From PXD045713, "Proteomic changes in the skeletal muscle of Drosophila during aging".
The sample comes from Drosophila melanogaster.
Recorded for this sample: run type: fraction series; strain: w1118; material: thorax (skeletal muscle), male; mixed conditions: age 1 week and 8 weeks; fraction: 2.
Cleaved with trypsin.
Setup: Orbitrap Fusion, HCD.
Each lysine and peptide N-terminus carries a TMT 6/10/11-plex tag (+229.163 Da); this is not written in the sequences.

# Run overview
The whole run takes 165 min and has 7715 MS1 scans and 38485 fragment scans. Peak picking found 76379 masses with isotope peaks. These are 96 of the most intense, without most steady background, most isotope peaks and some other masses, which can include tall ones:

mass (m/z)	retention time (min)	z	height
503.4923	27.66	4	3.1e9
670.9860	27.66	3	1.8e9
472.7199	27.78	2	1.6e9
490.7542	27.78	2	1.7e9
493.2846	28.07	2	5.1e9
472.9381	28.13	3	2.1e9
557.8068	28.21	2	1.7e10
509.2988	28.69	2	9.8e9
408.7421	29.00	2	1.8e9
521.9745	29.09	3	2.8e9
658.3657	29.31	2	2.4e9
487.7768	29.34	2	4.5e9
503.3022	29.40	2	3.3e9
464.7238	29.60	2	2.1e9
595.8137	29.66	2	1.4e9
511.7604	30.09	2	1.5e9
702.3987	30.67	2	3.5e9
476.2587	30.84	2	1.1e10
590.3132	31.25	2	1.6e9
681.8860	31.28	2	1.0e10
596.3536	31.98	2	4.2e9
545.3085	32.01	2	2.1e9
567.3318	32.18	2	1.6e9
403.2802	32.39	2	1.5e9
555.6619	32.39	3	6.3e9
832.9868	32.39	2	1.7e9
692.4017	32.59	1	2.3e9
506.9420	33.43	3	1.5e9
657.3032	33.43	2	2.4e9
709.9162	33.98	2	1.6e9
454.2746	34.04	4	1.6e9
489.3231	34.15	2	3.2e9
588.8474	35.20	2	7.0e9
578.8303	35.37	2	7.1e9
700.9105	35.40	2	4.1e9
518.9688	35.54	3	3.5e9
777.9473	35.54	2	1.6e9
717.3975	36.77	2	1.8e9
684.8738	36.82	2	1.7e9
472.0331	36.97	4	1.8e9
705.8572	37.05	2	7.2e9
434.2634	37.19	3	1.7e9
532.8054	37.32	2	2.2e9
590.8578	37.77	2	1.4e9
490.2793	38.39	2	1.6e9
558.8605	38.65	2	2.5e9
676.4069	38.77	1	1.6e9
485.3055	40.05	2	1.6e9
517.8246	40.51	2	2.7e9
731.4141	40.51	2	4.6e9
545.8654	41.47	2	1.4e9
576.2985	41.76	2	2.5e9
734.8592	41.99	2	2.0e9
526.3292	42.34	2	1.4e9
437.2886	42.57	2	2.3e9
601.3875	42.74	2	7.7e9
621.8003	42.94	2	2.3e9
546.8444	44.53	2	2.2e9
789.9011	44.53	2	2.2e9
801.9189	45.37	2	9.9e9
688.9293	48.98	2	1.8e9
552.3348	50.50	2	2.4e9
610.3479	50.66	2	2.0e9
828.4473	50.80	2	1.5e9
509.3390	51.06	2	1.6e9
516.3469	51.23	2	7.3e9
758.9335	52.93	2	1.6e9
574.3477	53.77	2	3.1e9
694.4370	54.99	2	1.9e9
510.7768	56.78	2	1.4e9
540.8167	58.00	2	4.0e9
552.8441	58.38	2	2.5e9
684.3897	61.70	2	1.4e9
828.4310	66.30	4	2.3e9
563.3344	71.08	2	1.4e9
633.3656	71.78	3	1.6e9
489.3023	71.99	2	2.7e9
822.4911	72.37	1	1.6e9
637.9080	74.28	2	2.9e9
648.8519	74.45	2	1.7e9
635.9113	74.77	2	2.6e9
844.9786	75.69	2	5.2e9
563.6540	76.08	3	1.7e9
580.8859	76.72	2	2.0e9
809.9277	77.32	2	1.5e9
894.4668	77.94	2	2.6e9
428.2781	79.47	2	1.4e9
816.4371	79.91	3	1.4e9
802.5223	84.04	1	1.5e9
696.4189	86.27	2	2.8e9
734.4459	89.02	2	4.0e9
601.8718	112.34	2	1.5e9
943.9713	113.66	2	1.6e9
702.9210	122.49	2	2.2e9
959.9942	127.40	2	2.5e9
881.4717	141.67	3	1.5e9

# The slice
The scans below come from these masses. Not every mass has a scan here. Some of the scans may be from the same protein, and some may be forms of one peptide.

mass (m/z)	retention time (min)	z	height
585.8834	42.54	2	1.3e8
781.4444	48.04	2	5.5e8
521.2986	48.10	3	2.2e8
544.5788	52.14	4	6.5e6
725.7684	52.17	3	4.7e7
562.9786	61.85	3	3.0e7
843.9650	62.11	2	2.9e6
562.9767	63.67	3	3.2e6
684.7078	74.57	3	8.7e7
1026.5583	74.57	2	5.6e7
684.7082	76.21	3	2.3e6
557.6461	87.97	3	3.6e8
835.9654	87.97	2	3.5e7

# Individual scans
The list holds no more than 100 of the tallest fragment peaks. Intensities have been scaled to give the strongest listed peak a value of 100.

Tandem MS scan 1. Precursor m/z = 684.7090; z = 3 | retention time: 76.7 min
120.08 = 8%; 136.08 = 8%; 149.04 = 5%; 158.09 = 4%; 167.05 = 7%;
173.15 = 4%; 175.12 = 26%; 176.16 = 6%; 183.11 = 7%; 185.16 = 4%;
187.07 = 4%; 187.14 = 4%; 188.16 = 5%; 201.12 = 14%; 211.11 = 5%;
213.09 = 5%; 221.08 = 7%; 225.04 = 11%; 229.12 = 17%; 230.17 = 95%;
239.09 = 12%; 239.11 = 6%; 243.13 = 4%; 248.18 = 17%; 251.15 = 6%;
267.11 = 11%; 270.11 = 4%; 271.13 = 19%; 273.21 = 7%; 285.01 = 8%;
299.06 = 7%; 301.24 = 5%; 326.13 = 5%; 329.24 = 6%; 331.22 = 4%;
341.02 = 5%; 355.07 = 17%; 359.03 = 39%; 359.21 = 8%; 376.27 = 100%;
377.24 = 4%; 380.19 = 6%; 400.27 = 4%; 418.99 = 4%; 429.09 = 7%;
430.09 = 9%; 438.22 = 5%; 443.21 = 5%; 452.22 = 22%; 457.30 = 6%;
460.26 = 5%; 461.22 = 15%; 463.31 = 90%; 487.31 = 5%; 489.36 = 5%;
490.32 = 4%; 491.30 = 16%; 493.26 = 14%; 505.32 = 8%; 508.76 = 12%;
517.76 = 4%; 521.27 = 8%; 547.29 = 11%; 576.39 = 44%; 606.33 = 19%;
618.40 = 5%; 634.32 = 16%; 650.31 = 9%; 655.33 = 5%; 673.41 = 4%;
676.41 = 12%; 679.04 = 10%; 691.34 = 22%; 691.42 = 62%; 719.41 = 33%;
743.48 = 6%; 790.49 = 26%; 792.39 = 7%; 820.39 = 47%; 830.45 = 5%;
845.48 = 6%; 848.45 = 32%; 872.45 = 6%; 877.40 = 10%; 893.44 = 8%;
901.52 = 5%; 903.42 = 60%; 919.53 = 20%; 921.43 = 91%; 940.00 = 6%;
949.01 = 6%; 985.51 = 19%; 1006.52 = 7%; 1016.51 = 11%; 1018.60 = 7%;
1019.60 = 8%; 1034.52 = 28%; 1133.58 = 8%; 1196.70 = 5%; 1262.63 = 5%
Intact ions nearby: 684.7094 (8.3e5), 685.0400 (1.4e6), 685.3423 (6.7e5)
Matched peaks:
183.11  internal LS-H2O
187.07  internal GE
201.12  internal LS
211.11  internal VE-H2O
229.12  internal VE
230.17  intact tag
331.22  a1
359.21  b1
376.27  y1
443.21  internal VEVD
460.26  b2
463.31  y2
547.29  b3
576.39  y3
606.33  a4
634.32  b4
673.41  y4-H2O
691.34  b5
691.42  y4
790.49  y5
792.39  a6
820.39  b6
893.44  a7
901.52  y6-H2O
903.42  b7-H2O
919.53  y6
921.43  b7
1006.52  a8
1016.51  b8-H2O
1018.60  y7
1019.60  y7 isotope
1034.52  b8
1133.58  b9
1262.63  b10
First choice: ETSSGETIVEVDLSK - secure, 99%
Source protein: Fatty acid synthase (FASN1, B7Z001)

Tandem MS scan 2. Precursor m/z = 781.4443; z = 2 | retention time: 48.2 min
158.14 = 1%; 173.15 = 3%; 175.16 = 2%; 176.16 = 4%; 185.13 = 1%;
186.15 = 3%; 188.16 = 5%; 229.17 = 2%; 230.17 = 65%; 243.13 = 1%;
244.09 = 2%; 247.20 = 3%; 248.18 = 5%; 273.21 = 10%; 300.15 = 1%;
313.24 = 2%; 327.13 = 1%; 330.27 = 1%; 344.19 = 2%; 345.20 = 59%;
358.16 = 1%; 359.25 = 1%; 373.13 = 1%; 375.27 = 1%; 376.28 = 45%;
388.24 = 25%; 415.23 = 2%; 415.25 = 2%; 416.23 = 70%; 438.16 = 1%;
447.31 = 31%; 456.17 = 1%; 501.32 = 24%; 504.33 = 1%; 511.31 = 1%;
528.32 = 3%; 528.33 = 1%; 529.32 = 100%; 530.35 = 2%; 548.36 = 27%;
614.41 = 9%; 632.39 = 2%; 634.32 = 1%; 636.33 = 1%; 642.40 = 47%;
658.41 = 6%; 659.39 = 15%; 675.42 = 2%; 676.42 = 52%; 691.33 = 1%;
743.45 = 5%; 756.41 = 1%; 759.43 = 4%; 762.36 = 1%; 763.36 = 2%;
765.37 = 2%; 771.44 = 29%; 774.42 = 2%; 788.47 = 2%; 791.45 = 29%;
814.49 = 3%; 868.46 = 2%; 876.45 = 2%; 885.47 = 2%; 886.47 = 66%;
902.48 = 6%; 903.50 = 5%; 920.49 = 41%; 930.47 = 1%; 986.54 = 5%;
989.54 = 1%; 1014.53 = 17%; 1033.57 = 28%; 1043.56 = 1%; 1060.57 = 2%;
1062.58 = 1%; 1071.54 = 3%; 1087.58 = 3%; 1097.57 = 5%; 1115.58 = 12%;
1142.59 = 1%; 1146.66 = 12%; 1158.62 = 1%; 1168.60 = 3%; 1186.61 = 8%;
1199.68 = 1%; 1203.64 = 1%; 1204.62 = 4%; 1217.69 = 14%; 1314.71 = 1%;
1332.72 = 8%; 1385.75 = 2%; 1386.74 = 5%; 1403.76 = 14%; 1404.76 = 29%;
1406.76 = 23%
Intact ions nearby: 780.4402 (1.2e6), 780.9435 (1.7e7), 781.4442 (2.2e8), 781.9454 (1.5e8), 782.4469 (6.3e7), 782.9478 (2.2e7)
Matched peaks:
185.13  internal AL
230.17  intact tag
243.13  internal IE
244.09  internal DQ
345.20  b1
358.16  internal IED
359.25  y1-NH3
373.13  internal EDQ
376.28  y1
388.24  a2
416.23  b2
447.31  y2
501.32  a3
511.31  b3-H2O
529.32  b3
530.35  y3-H2O
548.36  y3
614.41  a4
642.40  b4
658.41  y4-H2O
659.39  y4-NH3
676.42  y4
743.45  a5
771.44  b5
774.42  y5-NH3
791.45  y5
868.46  b6-H2O
886.47  b6
902.48  y6-H2O
920.49  y6
986.54  a7
1014.53  b7
1033.57  y7
1087.58  a8
1097.57  b8-H2O
1115.58  b8
1146.66  y8
1158.62  a9
1168.60  b9-H2O
1186.61  b9
1199.68  y9-H2O
1217.69  y9
First choice: DALIEDQTAK - secure, 99%
Source protein: Fatty acid synthase (FASN1, B7Z001)

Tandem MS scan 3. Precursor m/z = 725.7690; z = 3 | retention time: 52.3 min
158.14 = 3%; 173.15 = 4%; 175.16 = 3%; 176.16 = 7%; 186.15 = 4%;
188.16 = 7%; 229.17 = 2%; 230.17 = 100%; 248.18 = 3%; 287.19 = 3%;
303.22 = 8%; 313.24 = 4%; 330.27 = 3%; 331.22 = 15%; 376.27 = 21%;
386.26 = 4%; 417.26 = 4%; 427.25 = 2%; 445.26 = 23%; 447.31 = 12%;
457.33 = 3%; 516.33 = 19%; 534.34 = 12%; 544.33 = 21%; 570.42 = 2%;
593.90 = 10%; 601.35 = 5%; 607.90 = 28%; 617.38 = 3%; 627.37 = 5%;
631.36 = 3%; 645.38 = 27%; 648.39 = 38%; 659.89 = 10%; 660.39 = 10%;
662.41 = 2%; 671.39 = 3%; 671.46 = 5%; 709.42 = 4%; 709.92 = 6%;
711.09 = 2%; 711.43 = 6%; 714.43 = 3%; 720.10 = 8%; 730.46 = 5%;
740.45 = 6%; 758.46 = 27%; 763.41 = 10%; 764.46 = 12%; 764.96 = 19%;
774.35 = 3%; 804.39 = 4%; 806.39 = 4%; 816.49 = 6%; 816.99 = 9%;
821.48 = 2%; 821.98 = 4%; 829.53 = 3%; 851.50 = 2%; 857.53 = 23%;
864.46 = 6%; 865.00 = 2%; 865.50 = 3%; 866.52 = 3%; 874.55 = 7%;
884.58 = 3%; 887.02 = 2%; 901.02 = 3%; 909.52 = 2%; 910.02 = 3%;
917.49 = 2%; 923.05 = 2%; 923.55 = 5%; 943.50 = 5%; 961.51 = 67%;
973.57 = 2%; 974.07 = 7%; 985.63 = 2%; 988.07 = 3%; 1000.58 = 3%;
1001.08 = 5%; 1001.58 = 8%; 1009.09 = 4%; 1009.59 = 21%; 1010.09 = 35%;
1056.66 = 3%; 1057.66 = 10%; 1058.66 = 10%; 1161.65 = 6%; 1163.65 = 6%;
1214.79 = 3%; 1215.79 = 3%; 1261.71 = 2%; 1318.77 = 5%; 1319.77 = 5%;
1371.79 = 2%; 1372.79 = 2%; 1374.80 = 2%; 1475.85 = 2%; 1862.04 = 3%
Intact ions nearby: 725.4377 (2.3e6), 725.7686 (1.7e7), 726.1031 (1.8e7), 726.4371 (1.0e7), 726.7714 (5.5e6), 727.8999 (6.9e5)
Matched peaks:
230.17  intact tag
303.22  a1
331.22  b1
376.27  y1
417.26  a2
427.25  b2-H2O
445.26  b2
447.31  y2
457.33  internal VK
516.33  a3
534.34  y3
544.33  b3
570.42  internal LVK
607.90  b7 2+
617.38  a4
627.37  b4-H2O
631.36  y4-NH3
645.38  b4
648.39  y4
659.89  y8 2+
660.39  y8 2+ isotope
671.39  internal KPTD
671.46  internal TLVK
709.42  y9 2+
709.92  y9 2+ isotope
720.10  prec-NH3 3+
730.46  a5
740.45  b5-H2O
758.46  b5
763.41  y5
764.46  b10 2+
764.96  b10 2+ isotope
816.49  y11 2+
816.99  y11 2+ isotope
821.48  b11 2+
821.98  b11 2+ isotope
829.53  a6
857.53  b6
864.46  y6
865.00  b12 2+
865.50  b12 2+ isotope
923.05  y13 2+
943.50  y7-H2O
961.51  y7
1214.79  b7
1215.79  b7 isotope
1318.77  y8
1319.77  y8 isotope
First choice: TNVTLVKPTDNSAK - secure, 99%
Source protein: Fatty acid synthase (FASN1, B7Z001)

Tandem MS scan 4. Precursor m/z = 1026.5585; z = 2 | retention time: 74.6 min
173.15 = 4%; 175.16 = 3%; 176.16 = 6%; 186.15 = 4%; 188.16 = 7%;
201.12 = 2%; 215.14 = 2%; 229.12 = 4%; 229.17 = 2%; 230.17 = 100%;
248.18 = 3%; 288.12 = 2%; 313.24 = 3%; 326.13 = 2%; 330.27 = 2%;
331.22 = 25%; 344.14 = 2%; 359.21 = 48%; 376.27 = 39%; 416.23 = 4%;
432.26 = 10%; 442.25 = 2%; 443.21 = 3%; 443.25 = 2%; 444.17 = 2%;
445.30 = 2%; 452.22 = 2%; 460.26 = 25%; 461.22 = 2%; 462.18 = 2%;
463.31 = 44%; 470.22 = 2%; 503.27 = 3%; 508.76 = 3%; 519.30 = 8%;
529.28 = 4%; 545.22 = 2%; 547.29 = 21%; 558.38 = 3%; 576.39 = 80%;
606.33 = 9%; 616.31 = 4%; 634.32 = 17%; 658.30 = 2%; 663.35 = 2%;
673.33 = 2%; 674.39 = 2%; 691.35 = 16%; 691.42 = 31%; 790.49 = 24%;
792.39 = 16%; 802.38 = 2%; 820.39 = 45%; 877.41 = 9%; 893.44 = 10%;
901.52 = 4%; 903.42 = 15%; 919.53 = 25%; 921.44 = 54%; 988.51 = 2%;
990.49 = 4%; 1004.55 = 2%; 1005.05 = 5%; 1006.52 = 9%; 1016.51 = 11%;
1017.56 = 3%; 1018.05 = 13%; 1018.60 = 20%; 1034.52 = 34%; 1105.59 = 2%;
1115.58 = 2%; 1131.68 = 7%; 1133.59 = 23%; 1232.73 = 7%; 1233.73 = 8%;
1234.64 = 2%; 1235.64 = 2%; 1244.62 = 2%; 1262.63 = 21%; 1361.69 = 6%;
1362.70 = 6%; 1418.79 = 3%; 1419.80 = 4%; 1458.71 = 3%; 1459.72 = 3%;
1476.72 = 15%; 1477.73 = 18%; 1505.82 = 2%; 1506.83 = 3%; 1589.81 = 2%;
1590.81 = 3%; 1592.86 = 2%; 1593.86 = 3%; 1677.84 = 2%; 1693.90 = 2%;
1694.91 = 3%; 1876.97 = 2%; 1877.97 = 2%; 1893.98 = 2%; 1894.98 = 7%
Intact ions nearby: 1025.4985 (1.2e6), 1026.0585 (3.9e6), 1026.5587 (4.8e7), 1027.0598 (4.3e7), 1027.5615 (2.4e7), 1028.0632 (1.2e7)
Same neutral mass as scan 1, at another charge, but 2 min earlier. Recurring here: scan 1's b10, y1, y2, y3, y4, y5, y6 and y7.
Matched peaks:
201.12  internal LS
215.14  internal TI
229.12  internal VE
230.17  intact tag
288.12  internal GET
326.13  internal EVD-H2O
331.22  a1
344.14  internal EVD
359.21  b1
376.27  y1
432.26  a2
442.25  b2-H2O
443.21  internal VEVD
443.25  internal ETIV
445.30  y2-H2O
460.26  b2
463.31  y2
519.30  a3
529.28  b3-H2O
547.29  b3
558.38  y3-H2O
576.39  y3
606.33  a4
616.31  b4-H2O
634.32  b4
663.35  a5
673.33  b5-H2O
674.39  y4-NH3
691.35  b5
691.42  y4
790.49  y5
792.39  a6
802.38  b6-H2O
820.39  b6
893.44  a7
901.52  y6-H2O
903.42  b7-H2O
919.53  y6
921.44  b7
1006.52  a8
1016.51  b8-H2O
1017.56  prec-H2O 2+
1018.60  y7
1034.52  b8
1105.59  a9
1115.58  b9-H2O
1131.68  y8
1133.59  b9
1232.73  y9
1233.73  y9 isotope
1234.64  a10
1235.64  a10 isotope
1244.62  b10-H2O
1262.63  b10
1361.69  b11
1362.70  b11 isotope
1418.79  y11
1419.80  y11 isotope
1458.71  b12-H2O
1459.72  b12-H2O isotope
1476.72  b12
1477.73  b12 isotope
1505.82  y12
1506.83  y12 isotope
1589.81  b13
1590.81  b13 isotope
1592.86  y13
1593.86  y13 isotope
1693.90  y14
1694.91  y14 isotope
First choice: ETSSGETIVEVDLSK - secure, 99%
Source protein: Fatty acid synthase (FASN1, B7Z001)

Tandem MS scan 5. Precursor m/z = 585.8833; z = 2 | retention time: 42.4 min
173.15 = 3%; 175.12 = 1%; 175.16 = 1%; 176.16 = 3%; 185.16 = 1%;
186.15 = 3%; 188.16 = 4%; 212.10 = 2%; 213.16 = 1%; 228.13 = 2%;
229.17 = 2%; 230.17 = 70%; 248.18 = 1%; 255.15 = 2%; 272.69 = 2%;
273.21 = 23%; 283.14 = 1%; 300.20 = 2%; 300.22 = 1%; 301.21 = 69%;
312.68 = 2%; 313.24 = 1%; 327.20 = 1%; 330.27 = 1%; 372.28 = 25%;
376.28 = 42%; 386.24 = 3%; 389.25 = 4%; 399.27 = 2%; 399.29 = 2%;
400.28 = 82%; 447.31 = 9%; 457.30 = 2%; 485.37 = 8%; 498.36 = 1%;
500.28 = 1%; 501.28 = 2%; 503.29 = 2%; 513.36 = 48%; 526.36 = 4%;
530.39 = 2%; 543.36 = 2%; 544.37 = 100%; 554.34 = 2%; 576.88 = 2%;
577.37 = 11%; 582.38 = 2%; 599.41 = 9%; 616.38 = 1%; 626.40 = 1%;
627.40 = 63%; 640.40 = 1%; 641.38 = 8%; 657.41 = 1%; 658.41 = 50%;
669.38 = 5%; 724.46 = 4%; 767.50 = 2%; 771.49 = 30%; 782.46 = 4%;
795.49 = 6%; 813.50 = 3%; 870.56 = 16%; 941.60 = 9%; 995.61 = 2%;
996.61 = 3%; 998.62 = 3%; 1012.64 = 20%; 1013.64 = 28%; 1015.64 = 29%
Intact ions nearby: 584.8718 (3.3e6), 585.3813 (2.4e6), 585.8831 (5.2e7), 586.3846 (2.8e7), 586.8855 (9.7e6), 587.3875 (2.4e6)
Matched peaks:
185.16  internal VI-CO
212.10  internal NP
213.16  internal VI
228.13  internal IN
230.17  intact tag
273.21  a1
283.14  internal NPA
301.21  b1
327.20  internal VIN
372.28  a2
376.28  y1
400.28  b2
447.31  y2
485.37  a3
513.36  b3
526.36  y3-H2O
544.37  y3
576.88  prec-H2O 2+
577.37  prec-NH3 2+
599.41  a4
627.40  b4
640.40  y4-H2O
641.38  y4-NH3
658.41  y4
724.46  b5
767.50  a6
771.49  y5
795.49  b6
870.56  y6
First choice: AVINPAK - secure, 99%
Source protein: Fatty acid synthase (FASN1, B7Z001)

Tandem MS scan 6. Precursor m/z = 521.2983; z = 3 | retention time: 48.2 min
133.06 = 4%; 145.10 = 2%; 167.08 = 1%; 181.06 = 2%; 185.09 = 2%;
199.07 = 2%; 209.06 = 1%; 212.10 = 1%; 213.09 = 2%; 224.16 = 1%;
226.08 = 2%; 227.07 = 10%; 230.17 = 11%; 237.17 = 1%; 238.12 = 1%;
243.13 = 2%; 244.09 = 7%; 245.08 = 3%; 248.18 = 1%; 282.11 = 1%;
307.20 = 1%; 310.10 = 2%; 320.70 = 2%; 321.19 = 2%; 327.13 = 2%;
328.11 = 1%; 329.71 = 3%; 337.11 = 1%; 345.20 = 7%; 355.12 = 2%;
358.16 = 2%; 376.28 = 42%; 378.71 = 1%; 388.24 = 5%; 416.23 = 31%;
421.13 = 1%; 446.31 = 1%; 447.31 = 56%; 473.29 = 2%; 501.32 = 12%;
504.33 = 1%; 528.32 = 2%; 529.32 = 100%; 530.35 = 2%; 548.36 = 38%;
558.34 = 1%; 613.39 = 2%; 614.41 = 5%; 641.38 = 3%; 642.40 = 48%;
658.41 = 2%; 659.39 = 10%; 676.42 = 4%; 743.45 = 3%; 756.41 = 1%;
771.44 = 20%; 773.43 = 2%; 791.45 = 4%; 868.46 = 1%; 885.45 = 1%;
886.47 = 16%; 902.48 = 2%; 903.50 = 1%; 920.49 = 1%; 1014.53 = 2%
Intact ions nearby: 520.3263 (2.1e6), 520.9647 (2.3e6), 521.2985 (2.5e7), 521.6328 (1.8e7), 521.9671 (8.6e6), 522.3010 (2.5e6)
The same neutral mass as scan 2, at another charge and at about the same time. Recurring here: that scan's b6, b7, y1, y2, y3, y4, y5 and y6.
Matched peaks:
224.16  y2 2+
227.07  internal ED-H2O
230.17  intact tag
243.13  internal IE
244.09  internal DQ
245.08  internal ED
329.71  y4-H2O 2+
345.20  b1
358.16  internal IED
376.28  y1
388.24  a2
416.23  b2
447.31  y2
501.32  a3
529.32  b3
530.35  y3-H2O
548.36  y3
614.41  a4
642.40  b4
658.41  y4-H2O
659.39  y4-NH3
676.42  y4
743.45  a5
771.44  b5
773.43  y5-H2O
791.45  y5
868.46  b6-H2O
886.47  b6
902.48  y6-H2O
920.49  y6
1014.53  b7
First choice: DALIEDQTAK - secure, 99%
Source protein: Fatty acid synthase (FASN1, B7Z001)

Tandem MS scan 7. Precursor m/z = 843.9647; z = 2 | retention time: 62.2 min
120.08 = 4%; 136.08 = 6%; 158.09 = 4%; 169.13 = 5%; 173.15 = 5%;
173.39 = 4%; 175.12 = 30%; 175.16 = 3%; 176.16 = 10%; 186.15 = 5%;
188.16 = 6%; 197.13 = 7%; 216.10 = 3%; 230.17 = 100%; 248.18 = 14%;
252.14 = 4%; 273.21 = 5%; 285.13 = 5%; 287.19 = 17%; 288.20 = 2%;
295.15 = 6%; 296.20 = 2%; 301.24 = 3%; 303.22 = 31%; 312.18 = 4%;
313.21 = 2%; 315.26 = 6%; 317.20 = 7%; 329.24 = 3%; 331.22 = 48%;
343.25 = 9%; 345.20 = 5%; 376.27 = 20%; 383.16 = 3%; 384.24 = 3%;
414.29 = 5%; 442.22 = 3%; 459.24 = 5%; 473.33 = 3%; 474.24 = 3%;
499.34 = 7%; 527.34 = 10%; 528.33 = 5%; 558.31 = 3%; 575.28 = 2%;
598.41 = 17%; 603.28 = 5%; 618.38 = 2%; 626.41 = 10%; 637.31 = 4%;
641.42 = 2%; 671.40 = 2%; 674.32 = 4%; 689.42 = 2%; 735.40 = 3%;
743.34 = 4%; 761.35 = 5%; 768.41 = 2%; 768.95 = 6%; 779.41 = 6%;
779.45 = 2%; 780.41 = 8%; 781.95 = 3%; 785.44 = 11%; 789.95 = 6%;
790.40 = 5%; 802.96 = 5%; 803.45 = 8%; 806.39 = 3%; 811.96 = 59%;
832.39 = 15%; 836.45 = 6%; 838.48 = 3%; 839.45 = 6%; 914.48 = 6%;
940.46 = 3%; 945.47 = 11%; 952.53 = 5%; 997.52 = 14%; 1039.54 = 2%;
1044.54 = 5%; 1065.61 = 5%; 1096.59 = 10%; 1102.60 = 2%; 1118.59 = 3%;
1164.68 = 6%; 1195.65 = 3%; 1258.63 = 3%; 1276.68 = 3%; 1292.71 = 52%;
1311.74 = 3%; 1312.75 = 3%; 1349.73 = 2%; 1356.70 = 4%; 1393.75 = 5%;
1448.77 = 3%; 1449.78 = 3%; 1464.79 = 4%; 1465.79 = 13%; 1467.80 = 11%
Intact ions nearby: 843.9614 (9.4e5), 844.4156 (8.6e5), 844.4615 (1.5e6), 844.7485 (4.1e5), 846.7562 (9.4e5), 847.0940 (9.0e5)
Matched peaks:
120.08  imm. F
158.09  y1-NH3
175.12  y1
230.17  intact tag
295.15  y2-NH3
296.20  internal PVV
303.22  a1
312.18  y2
331.22  b1
442.22  y3-NH3
459.24  y3
499.34  a3
527.34  b3
558.31  y4
598.41  a4
626.41  b4
671.40  y5
768.41  y6-NH3
785.44  y6
811.96  prec-CH4SO 2+
838.48  b6-CH4SO
914.48  y7
952.53  b7-CH4SO
997.52  y8-CH4SO
1065.61  b8-CH4SO
1096.59  y9-CH4SO
1164.68  b9-CH4SO
1195.65  y10-CH4SO
1292.71  y11-CH4SO
1311.74  b10-CH4SO
1312.75  b10-CH4SO isotope
1356.70  y11
First choice: TPVVM(+15.99)ENLVFHR - secure, 99%
Source protein: Fatty acid synthase (FASN1, B7Z001)

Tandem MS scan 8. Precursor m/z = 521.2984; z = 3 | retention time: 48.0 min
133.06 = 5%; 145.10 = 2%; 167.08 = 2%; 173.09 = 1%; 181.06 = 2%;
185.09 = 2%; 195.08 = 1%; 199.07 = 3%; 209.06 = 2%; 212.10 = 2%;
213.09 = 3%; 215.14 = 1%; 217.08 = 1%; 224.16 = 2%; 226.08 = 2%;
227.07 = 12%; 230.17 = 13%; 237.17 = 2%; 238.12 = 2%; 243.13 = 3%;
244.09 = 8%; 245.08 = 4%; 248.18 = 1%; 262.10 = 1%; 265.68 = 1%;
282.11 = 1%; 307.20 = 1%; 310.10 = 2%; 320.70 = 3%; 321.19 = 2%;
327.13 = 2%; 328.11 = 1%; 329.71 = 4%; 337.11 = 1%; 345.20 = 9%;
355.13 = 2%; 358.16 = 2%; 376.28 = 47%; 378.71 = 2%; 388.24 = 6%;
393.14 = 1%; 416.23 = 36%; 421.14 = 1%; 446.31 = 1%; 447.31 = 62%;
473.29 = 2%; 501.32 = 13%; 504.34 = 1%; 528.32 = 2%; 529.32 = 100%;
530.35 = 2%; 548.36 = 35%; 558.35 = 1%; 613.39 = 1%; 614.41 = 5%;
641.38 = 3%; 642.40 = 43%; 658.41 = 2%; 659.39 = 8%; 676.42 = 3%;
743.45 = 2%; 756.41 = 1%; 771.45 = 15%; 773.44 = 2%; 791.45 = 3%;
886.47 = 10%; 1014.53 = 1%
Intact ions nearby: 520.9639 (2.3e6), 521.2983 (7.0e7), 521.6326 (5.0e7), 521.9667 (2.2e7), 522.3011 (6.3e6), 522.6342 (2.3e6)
The same precursor as scan 6 and at about the same time. Shared peaks include that scan's b6, b7, y1, y2, y2 2+, y3, y4 and y5.
Matched peaks:
145.10  internal TA-CO
173.09  internal TA
215.14  internal IE-CO
217.08  internal ED-CO
224.16  y2 2+
227.07  internal ED-H2O
230.17  intact tag
243.13  internal IE
244.09  internal DQ
245.08  internal ED
265.68  y3-H2O 2+
329.71  y4-H2O 2+
345.20  b1
358.16  internal IED
376.28  y1
388.24  a2
416.23  b2
447.31  y2
501.32  a3
529.32  b3
530.35  y3-H2O
548.36  y3
614.41  a4
642.40  b4
658.41  y4-H2O
659.39  y4-NH3
676.42  y4
743.45  a5
771.45  b5
773.44  y5-H2O
791.45  y5
886.47  b6
1014.53  b7
First choice: DALIEDQTAK - secure, 99%
Source protein: Fatty acid synthase (FASN1, B7Z001)

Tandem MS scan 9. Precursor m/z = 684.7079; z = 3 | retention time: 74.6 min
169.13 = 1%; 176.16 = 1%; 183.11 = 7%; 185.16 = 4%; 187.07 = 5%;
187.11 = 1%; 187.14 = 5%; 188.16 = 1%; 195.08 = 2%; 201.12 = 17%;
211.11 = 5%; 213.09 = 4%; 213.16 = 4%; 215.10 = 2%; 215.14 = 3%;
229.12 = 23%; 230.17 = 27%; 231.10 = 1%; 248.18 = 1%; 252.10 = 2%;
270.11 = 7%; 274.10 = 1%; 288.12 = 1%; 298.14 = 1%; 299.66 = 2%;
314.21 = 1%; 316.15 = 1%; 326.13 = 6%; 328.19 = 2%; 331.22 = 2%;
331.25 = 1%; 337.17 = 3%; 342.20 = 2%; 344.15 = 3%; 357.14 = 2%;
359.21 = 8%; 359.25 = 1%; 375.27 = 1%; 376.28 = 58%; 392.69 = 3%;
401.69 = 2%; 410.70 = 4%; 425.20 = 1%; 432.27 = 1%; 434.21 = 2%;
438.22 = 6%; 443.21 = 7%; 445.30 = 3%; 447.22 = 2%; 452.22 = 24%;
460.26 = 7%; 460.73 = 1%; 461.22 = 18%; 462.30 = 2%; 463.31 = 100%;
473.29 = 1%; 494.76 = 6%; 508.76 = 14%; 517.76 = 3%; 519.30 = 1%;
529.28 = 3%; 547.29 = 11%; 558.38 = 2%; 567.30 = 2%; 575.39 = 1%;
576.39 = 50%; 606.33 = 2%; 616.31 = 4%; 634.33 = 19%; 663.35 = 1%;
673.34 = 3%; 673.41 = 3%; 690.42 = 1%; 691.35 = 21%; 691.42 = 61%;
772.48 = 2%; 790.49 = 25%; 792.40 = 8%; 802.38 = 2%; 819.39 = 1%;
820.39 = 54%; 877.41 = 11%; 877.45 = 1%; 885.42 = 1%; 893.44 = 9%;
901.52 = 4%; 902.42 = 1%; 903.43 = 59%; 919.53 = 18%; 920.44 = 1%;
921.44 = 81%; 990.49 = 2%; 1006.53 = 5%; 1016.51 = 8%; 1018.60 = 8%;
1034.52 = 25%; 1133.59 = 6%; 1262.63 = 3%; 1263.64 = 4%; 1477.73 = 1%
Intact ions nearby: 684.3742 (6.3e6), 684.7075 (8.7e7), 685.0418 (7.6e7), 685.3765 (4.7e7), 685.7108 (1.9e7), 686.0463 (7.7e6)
The same neutral mass as scan 4, in a different charge state and at about the same time. The peaks in common include that scan's b10, y1, y2, y3, y4, y5, y6 and y7.
Matched peaks:
183.11  internal LS-H2O
185.16  internal IV-CO
187.07  internal GE
187.11  internal VD-CO
187.14  internal TI-CO
201.12  internal LS
211.11  internal VE-H2O
213.09  internal ET-H2O
213.16  internal IV
215.10  internal VD
215.14  internal TI
229.12  internal VE
230.17  intact tag
231.10  internal ET
270.11  internal GET-H2O
274.10  internal SGE
288.12  internal GET
298.14  internal DLS-H2O
314.21  internal TIV
316.15  internal DLS
326.13  internal EVD-H2O
328.19  internal VEV
331.22  a1
342.20  internal IVE
344.15  internal EVD
359.21  b1
359.25  y1-NH3
376.28  y1
432.27  a2
443.21  internal VEVD
445.30  y2-H2O
460.26  b2
463.31  y2
519.30  a3
529.28  b3-H2O
547.29  b3
558.38  y3-H2O
576.39  y3
606.33  a4
616.31  b4-H2O
634.33  b4
663.35  a5
673.34  b5-H2O
673.41  y4-H2O
691.35  b5
691.42  y4
772.48  y5-H2O
790.49  y5
792.40  a6
802.38  b6-H2O
820.39  b6
893.44  a7
901.52  y6-H2O
903.43  b7-H2O
919.53  y6
921.44  b7
1006.53  a8
1016.51  b8-H2O
1018.60  y7
1034.52  b8
1133.59  b9
1262.63  b10
1263.64  b10 isotope
First choice: ETSSGETIVEVDLSK - secure, 99%
Source protein: Fatty acid synthase (FASN1, B7Z001)

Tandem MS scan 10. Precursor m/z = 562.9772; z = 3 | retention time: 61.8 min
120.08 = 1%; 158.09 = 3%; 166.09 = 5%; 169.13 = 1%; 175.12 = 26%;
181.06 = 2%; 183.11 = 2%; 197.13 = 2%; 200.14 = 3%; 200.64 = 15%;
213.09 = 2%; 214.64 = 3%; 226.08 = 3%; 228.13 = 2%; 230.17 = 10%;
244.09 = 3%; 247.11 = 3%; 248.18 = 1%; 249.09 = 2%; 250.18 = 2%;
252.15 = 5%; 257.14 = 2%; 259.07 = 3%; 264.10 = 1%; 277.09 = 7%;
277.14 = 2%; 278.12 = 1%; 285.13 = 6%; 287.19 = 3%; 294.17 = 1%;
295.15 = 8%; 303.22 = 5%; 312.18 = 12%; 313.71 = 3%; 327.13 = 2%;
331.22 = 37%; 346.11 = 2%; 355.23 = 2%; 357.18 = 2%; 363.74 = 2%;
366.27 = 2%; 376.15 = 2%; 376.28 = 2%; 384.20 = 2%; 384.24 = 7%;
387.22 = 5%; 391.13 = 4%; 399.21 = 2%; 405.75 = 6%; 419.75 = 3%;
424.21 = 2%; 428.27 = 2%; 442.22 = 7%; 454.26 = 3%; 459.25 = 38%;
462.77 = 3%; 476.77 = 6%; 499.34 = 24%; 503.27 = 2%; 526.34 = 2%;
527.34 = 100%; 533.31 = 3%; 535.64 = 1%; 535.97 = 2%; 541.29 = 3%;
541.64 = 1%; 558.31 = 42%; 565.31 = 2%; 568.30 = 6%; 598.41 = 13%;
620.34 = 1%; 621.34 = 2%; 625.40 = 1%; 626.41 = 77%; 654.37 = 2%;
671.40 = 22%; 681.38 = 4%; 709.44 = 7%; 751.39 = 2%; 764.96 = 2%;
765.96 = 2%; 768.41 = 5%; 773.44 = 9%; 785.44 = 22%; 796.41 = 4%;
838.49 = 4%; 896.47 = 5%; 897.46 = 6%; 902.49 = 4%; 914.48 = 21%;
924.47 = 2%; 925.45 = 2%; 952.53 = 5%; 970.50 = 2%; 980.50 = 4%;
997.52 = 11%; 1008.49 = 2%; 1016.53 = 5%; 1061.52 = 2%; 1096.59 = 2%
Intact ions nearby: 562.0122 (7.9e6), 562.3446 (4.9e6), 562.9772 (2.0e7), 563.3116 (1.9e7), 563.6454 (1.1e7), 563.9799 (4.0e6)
Same neutral mass as scan 7, at another charge and at about the same time. The peaks in common include scan 7's b4, y1, y2, y3, y4, y5, y6 and y7.
Matched peaks:
120.08  imm. F
158.09  y1-NH3
169.13  internal PV-CO
175.12  y1
197.13  internal PV
200.14  internal NL-CO
226.08  internal EN-H2O
228.13  internal NL
230.17  intact tag
244.09  internal EN
247.11  internal VM(+15.99)
249.09  internal M(+15.99)E-CO
257.14  internal FH-CO
259.07  internal M(+15.99)E-H2O
277.09  internal M(+15.99)E
285.13  internal FH
294.17  y2-H2O
295.15  y2-NH3
303.22  a1
312.18  y2
331.22  b1
357.18  internal ENL
376.15  internal VM(+15.99)E
384.20  internal VFH
391.13  internal M(+15.99)EN
428.27  b2
442.22  y3-NH3
459.25  y3
499.34  a3
527.34  b3
541.29  y4-NH3
541.64  prec-CH4SO 3+
558.31  y4
598.41  a4
626.41  b4
654.37  y5-NH3
671.40  y5
709.44  b5-CH4SO
768.41  y6-NH3
773.44  b5
785.44  y6
838.49  b6-CH4SO
896.47  y7-H2O
897.46  y7-NH3
902.49  b6
914.48  y7
952.53  b7-CH4SO
997.52  y8-CH4SO
1016.53  b7
1061.52  y8
1096.59  y9-CH4SO
First choice: TPVVM(+15.99)ENLVFHR - secure, 99%
Source protein: Fatty acid synthase (FASN1, B7Z001)

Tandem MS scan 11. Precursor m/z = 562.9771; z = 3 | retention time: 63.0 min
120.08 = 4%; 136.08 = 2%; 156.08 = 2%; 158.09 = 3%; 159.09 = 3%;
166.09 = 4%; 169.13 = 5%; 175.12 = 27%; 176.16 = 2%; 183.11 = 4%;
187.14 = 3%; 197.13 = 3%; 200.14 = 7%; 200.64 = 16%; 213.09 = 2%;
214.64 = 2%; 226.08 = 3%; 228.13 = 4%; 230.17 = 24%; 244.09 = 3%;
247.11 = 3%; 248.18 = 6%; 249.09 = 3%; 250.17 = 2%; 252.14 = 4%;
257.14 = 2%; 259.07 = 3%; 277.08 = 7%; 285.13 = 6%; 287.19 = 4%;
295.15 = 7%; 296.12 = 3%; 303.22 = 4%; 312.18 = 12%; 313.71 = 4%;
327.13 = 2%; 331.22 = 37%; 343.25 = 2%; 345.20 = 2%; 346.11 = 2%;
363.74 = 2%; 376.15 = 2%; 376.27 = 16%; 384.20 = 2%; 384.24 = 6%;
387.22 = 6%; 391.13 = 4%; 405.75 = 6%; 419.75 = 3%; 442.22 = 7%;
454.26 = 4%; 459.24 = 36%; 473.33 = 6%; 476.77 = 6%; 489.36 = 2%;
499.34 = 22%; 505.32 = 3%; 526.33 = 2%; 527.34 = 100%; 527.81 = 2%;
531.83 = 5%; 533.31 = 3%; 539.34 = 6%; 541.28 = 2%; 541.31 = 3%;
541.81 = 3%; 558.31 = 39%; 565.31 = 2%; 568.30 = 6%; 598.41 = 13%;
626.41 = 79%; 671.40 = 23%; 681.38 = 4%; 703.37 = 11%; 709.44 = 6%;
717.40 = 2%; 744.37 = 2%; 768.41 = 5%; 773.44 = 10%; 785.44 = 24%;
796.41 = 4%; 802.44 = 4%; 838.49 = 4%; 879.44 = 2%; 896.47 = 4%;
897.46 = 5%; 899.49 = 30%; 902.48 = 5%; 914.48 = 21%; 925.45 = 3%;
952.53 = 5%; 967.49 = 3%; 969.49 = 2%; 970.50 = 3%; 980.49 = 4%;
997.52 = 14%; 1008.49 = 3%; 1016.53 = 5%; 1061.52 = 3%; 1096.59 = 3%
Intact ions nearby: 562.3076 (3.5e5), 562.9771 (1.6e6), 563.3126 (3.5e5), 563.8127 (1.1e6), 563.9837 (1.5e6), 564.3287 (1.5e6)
Same precursor as scan 10. The peaks in common include scan 10's y1, y2, y3, y4, y5, y6, y7 and y8.
Matched peaks:
120.08  imm. F
158.09  y1-NH3
169.13  internal PV-CO
175.12  y1
197.13  internal PV
200.14  internal NL-CO
226.08  internal EN-H2O
228.13  internal NL
230.17  intact tag
244.09  internal EN
247.11  internal VM(+15.99)
249.09  internal M(+15.99)E-CO
257.14  internal FH-CO
259.07  internal M(+15.99)E-H2O
277.08  internal M(+15.99)E
285.13  internal FH
295.15  y2-NH3
303.22  a1
312.18  y2
331.22  b1
376.15  internal VM(+15.99)E
384.20  internal VFH
391.13  internal M(+15.99)EN
442.22  y3-NH3
459.24  y3
499.34  a3
527.34  b3
541.28  y4-NH3
558.31  y4
598.41  a4
626.41  b4
671.40  y5
709.44  b5-CH4SO
768.41  y6-NH3
773.44  b5
785.44  y6
838.49  b6-CH4SO
896.47  y7-H2O
897.46  y7-NH3
902.48  b6
914.48  y7
952.53  b7-CH4SO
997.52  y8-CH4SO
1016.53  b7
1061.52  y8
1096.59  y9-CH4SO
First choice: TPVVM(+15.99)ENLVFHR - secure, 99%
Source protein: Fatty acid synthase (FASN1, B7Z001)

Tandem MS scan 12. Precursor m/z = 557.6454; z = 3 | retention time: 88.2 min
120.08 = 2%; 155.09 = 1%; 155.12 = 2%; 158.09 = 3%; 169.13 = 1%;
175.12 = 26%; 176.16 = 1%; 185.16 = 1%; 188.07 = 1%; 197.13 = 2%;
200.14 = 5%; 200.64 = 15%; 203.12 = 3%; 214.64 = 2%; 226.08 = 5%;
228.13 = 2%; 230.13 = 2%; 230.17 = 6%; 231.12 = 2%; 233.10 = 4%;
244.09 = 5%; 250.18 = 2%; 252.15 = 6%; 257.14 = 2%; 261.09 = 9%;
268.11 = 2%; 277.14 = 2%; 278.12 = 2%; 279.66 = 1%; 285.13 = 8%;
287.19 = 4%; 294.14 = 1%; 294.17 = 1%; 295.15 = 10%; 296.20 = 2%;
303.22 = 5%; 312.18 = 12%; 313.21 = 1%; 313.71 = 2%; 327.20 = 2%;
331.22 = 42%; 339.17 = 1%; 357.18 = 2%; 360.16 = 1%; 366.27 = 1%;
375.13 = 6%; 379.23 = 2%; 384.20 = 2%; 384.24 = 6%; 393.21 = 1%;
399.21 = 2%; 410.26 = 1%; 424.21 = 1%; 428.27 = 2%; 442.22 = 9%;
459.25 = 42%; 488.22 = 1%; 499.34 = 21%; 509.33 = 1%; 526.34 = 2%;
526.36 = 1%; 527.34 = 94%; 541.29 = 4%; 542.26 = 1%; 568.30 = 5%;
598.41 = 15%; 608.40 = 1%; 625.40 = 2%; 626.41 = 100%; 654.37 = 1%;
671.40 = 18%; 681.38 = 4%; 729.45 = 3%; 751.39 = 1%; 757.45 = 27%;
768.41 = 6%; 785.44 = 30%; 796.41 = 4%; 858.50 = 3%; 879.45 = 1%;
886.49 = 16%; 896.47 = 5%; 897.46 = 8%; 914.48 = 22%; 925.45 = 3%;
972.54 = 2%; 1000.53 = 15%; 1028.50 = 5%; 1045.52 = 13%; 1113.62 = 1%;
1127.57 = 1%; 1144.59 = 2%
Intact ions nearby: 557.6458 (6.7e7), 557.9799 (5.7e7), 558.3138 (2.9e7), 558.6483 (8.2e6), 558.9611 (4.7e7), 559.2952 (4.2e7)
Compared with scan 11, the neutral mass is about 16.00 Da lighter. Recurring here: that scan's b3, b4, y1, y2, y3, y5, y6 and y7. Moved by the same mass: that scan's b5 to 757.45, b6 to 886.49, b7 to 1000.53, y8 to 1045.52.
Matched peaks:
120.08  imm. F
158.09  y1-NH3
169.13  internal PV-CO
175.12  y1
197.13  internal PV
200.14  internal NL-CO
203.12  internal VM-CO
226.08  internal EN-H2O
228.13  internal NL
230.13  y3 2+
230.17  intact tag
231.12  internal VM
233.10  internal ME-CO
244.09  internal EN
257.14  internal FH-CO
261.09  internal ME
279.66  y4 2+
285.13  internal FH
294.17  y2-H2O
295.15  y2-NH3
296.20  internal PVV
303.22  a1
312.18  y2
327.20  internal NLV
331.22  b1
339.17  internal ENL-H2O
357.18  internal ENL
360.16  internal VME
375.13  internal MEN
384.20  internal VFH
410.26  b2-H2O
428.27  b2
442.22  y3-NH3
459.25  y3
488.22  internal MENL
499.34  a3
509.33  b3-H2O
527.34  b3
541.29  y4-NH3
598.41  a4
608.40  b4-H2O
626.41  b4
654.37  y5-NH3
671.40  y5
729.45  a5
757.45  b5
768.41  y6-NH3
785.44  y6
858.50  a6
886.49  b6
896.47  y7-H2O
897.46  y7-NH3
914.48  y7
972.54  a7
1000.53  b7
1028.50  y8-NH3
1045.52  y8
1113.62  b8
1127.57  y9-NH3
1144.59  y9
First choice: TPVVMENLVFHR - secure, 99%
Source protein: Fatty acid synthase (FASN1, B7Z001)

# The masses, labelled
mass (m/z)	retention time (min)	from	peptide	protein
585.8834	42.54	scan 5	AVINPAK	FASN1
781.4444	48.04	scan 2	DALIEDQTAK	FASN1
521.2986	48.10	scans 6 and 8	DALIEDQTAK	FASN1
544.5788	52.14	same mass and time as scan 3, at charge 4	TNVTLVKPTDNSAK	FASN1
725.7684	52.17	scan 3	TNVTLVKPTDNSAK	FASN1
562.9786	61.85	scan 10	TPVVM(+15.99)ENLVFHR	FASN1
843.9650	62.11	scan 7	TPVVM(+15.99)ENLVFHR	FASN1
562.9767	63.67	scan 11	TPVVM(+15.99)ENLVFHR	FASN1
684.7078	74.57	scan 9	ETSSGETIVEVDLSK	FASN1
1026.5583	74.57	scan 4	ETSSGETIVEVDLSK	FASN1
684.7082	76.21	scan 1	ETSSGETIVEVDLSK	FASN1
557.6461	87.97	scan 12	TPVVMENLVFHR	FASN1
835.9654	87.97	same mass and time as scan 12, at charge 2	TPVVMENLVFHR	FASN1

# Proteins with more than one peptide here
- Scans 1, 2, 3, 4, 5, 6, 7, 8, 9, 10, 11 and 12: 5 peptides of Fatty acid synthase (FASN1, B7Z001). These scans cover residues 990-1004, 1045-1056, 1188-1194, 2006-2015 and 2481-2494 of its 2540 residues.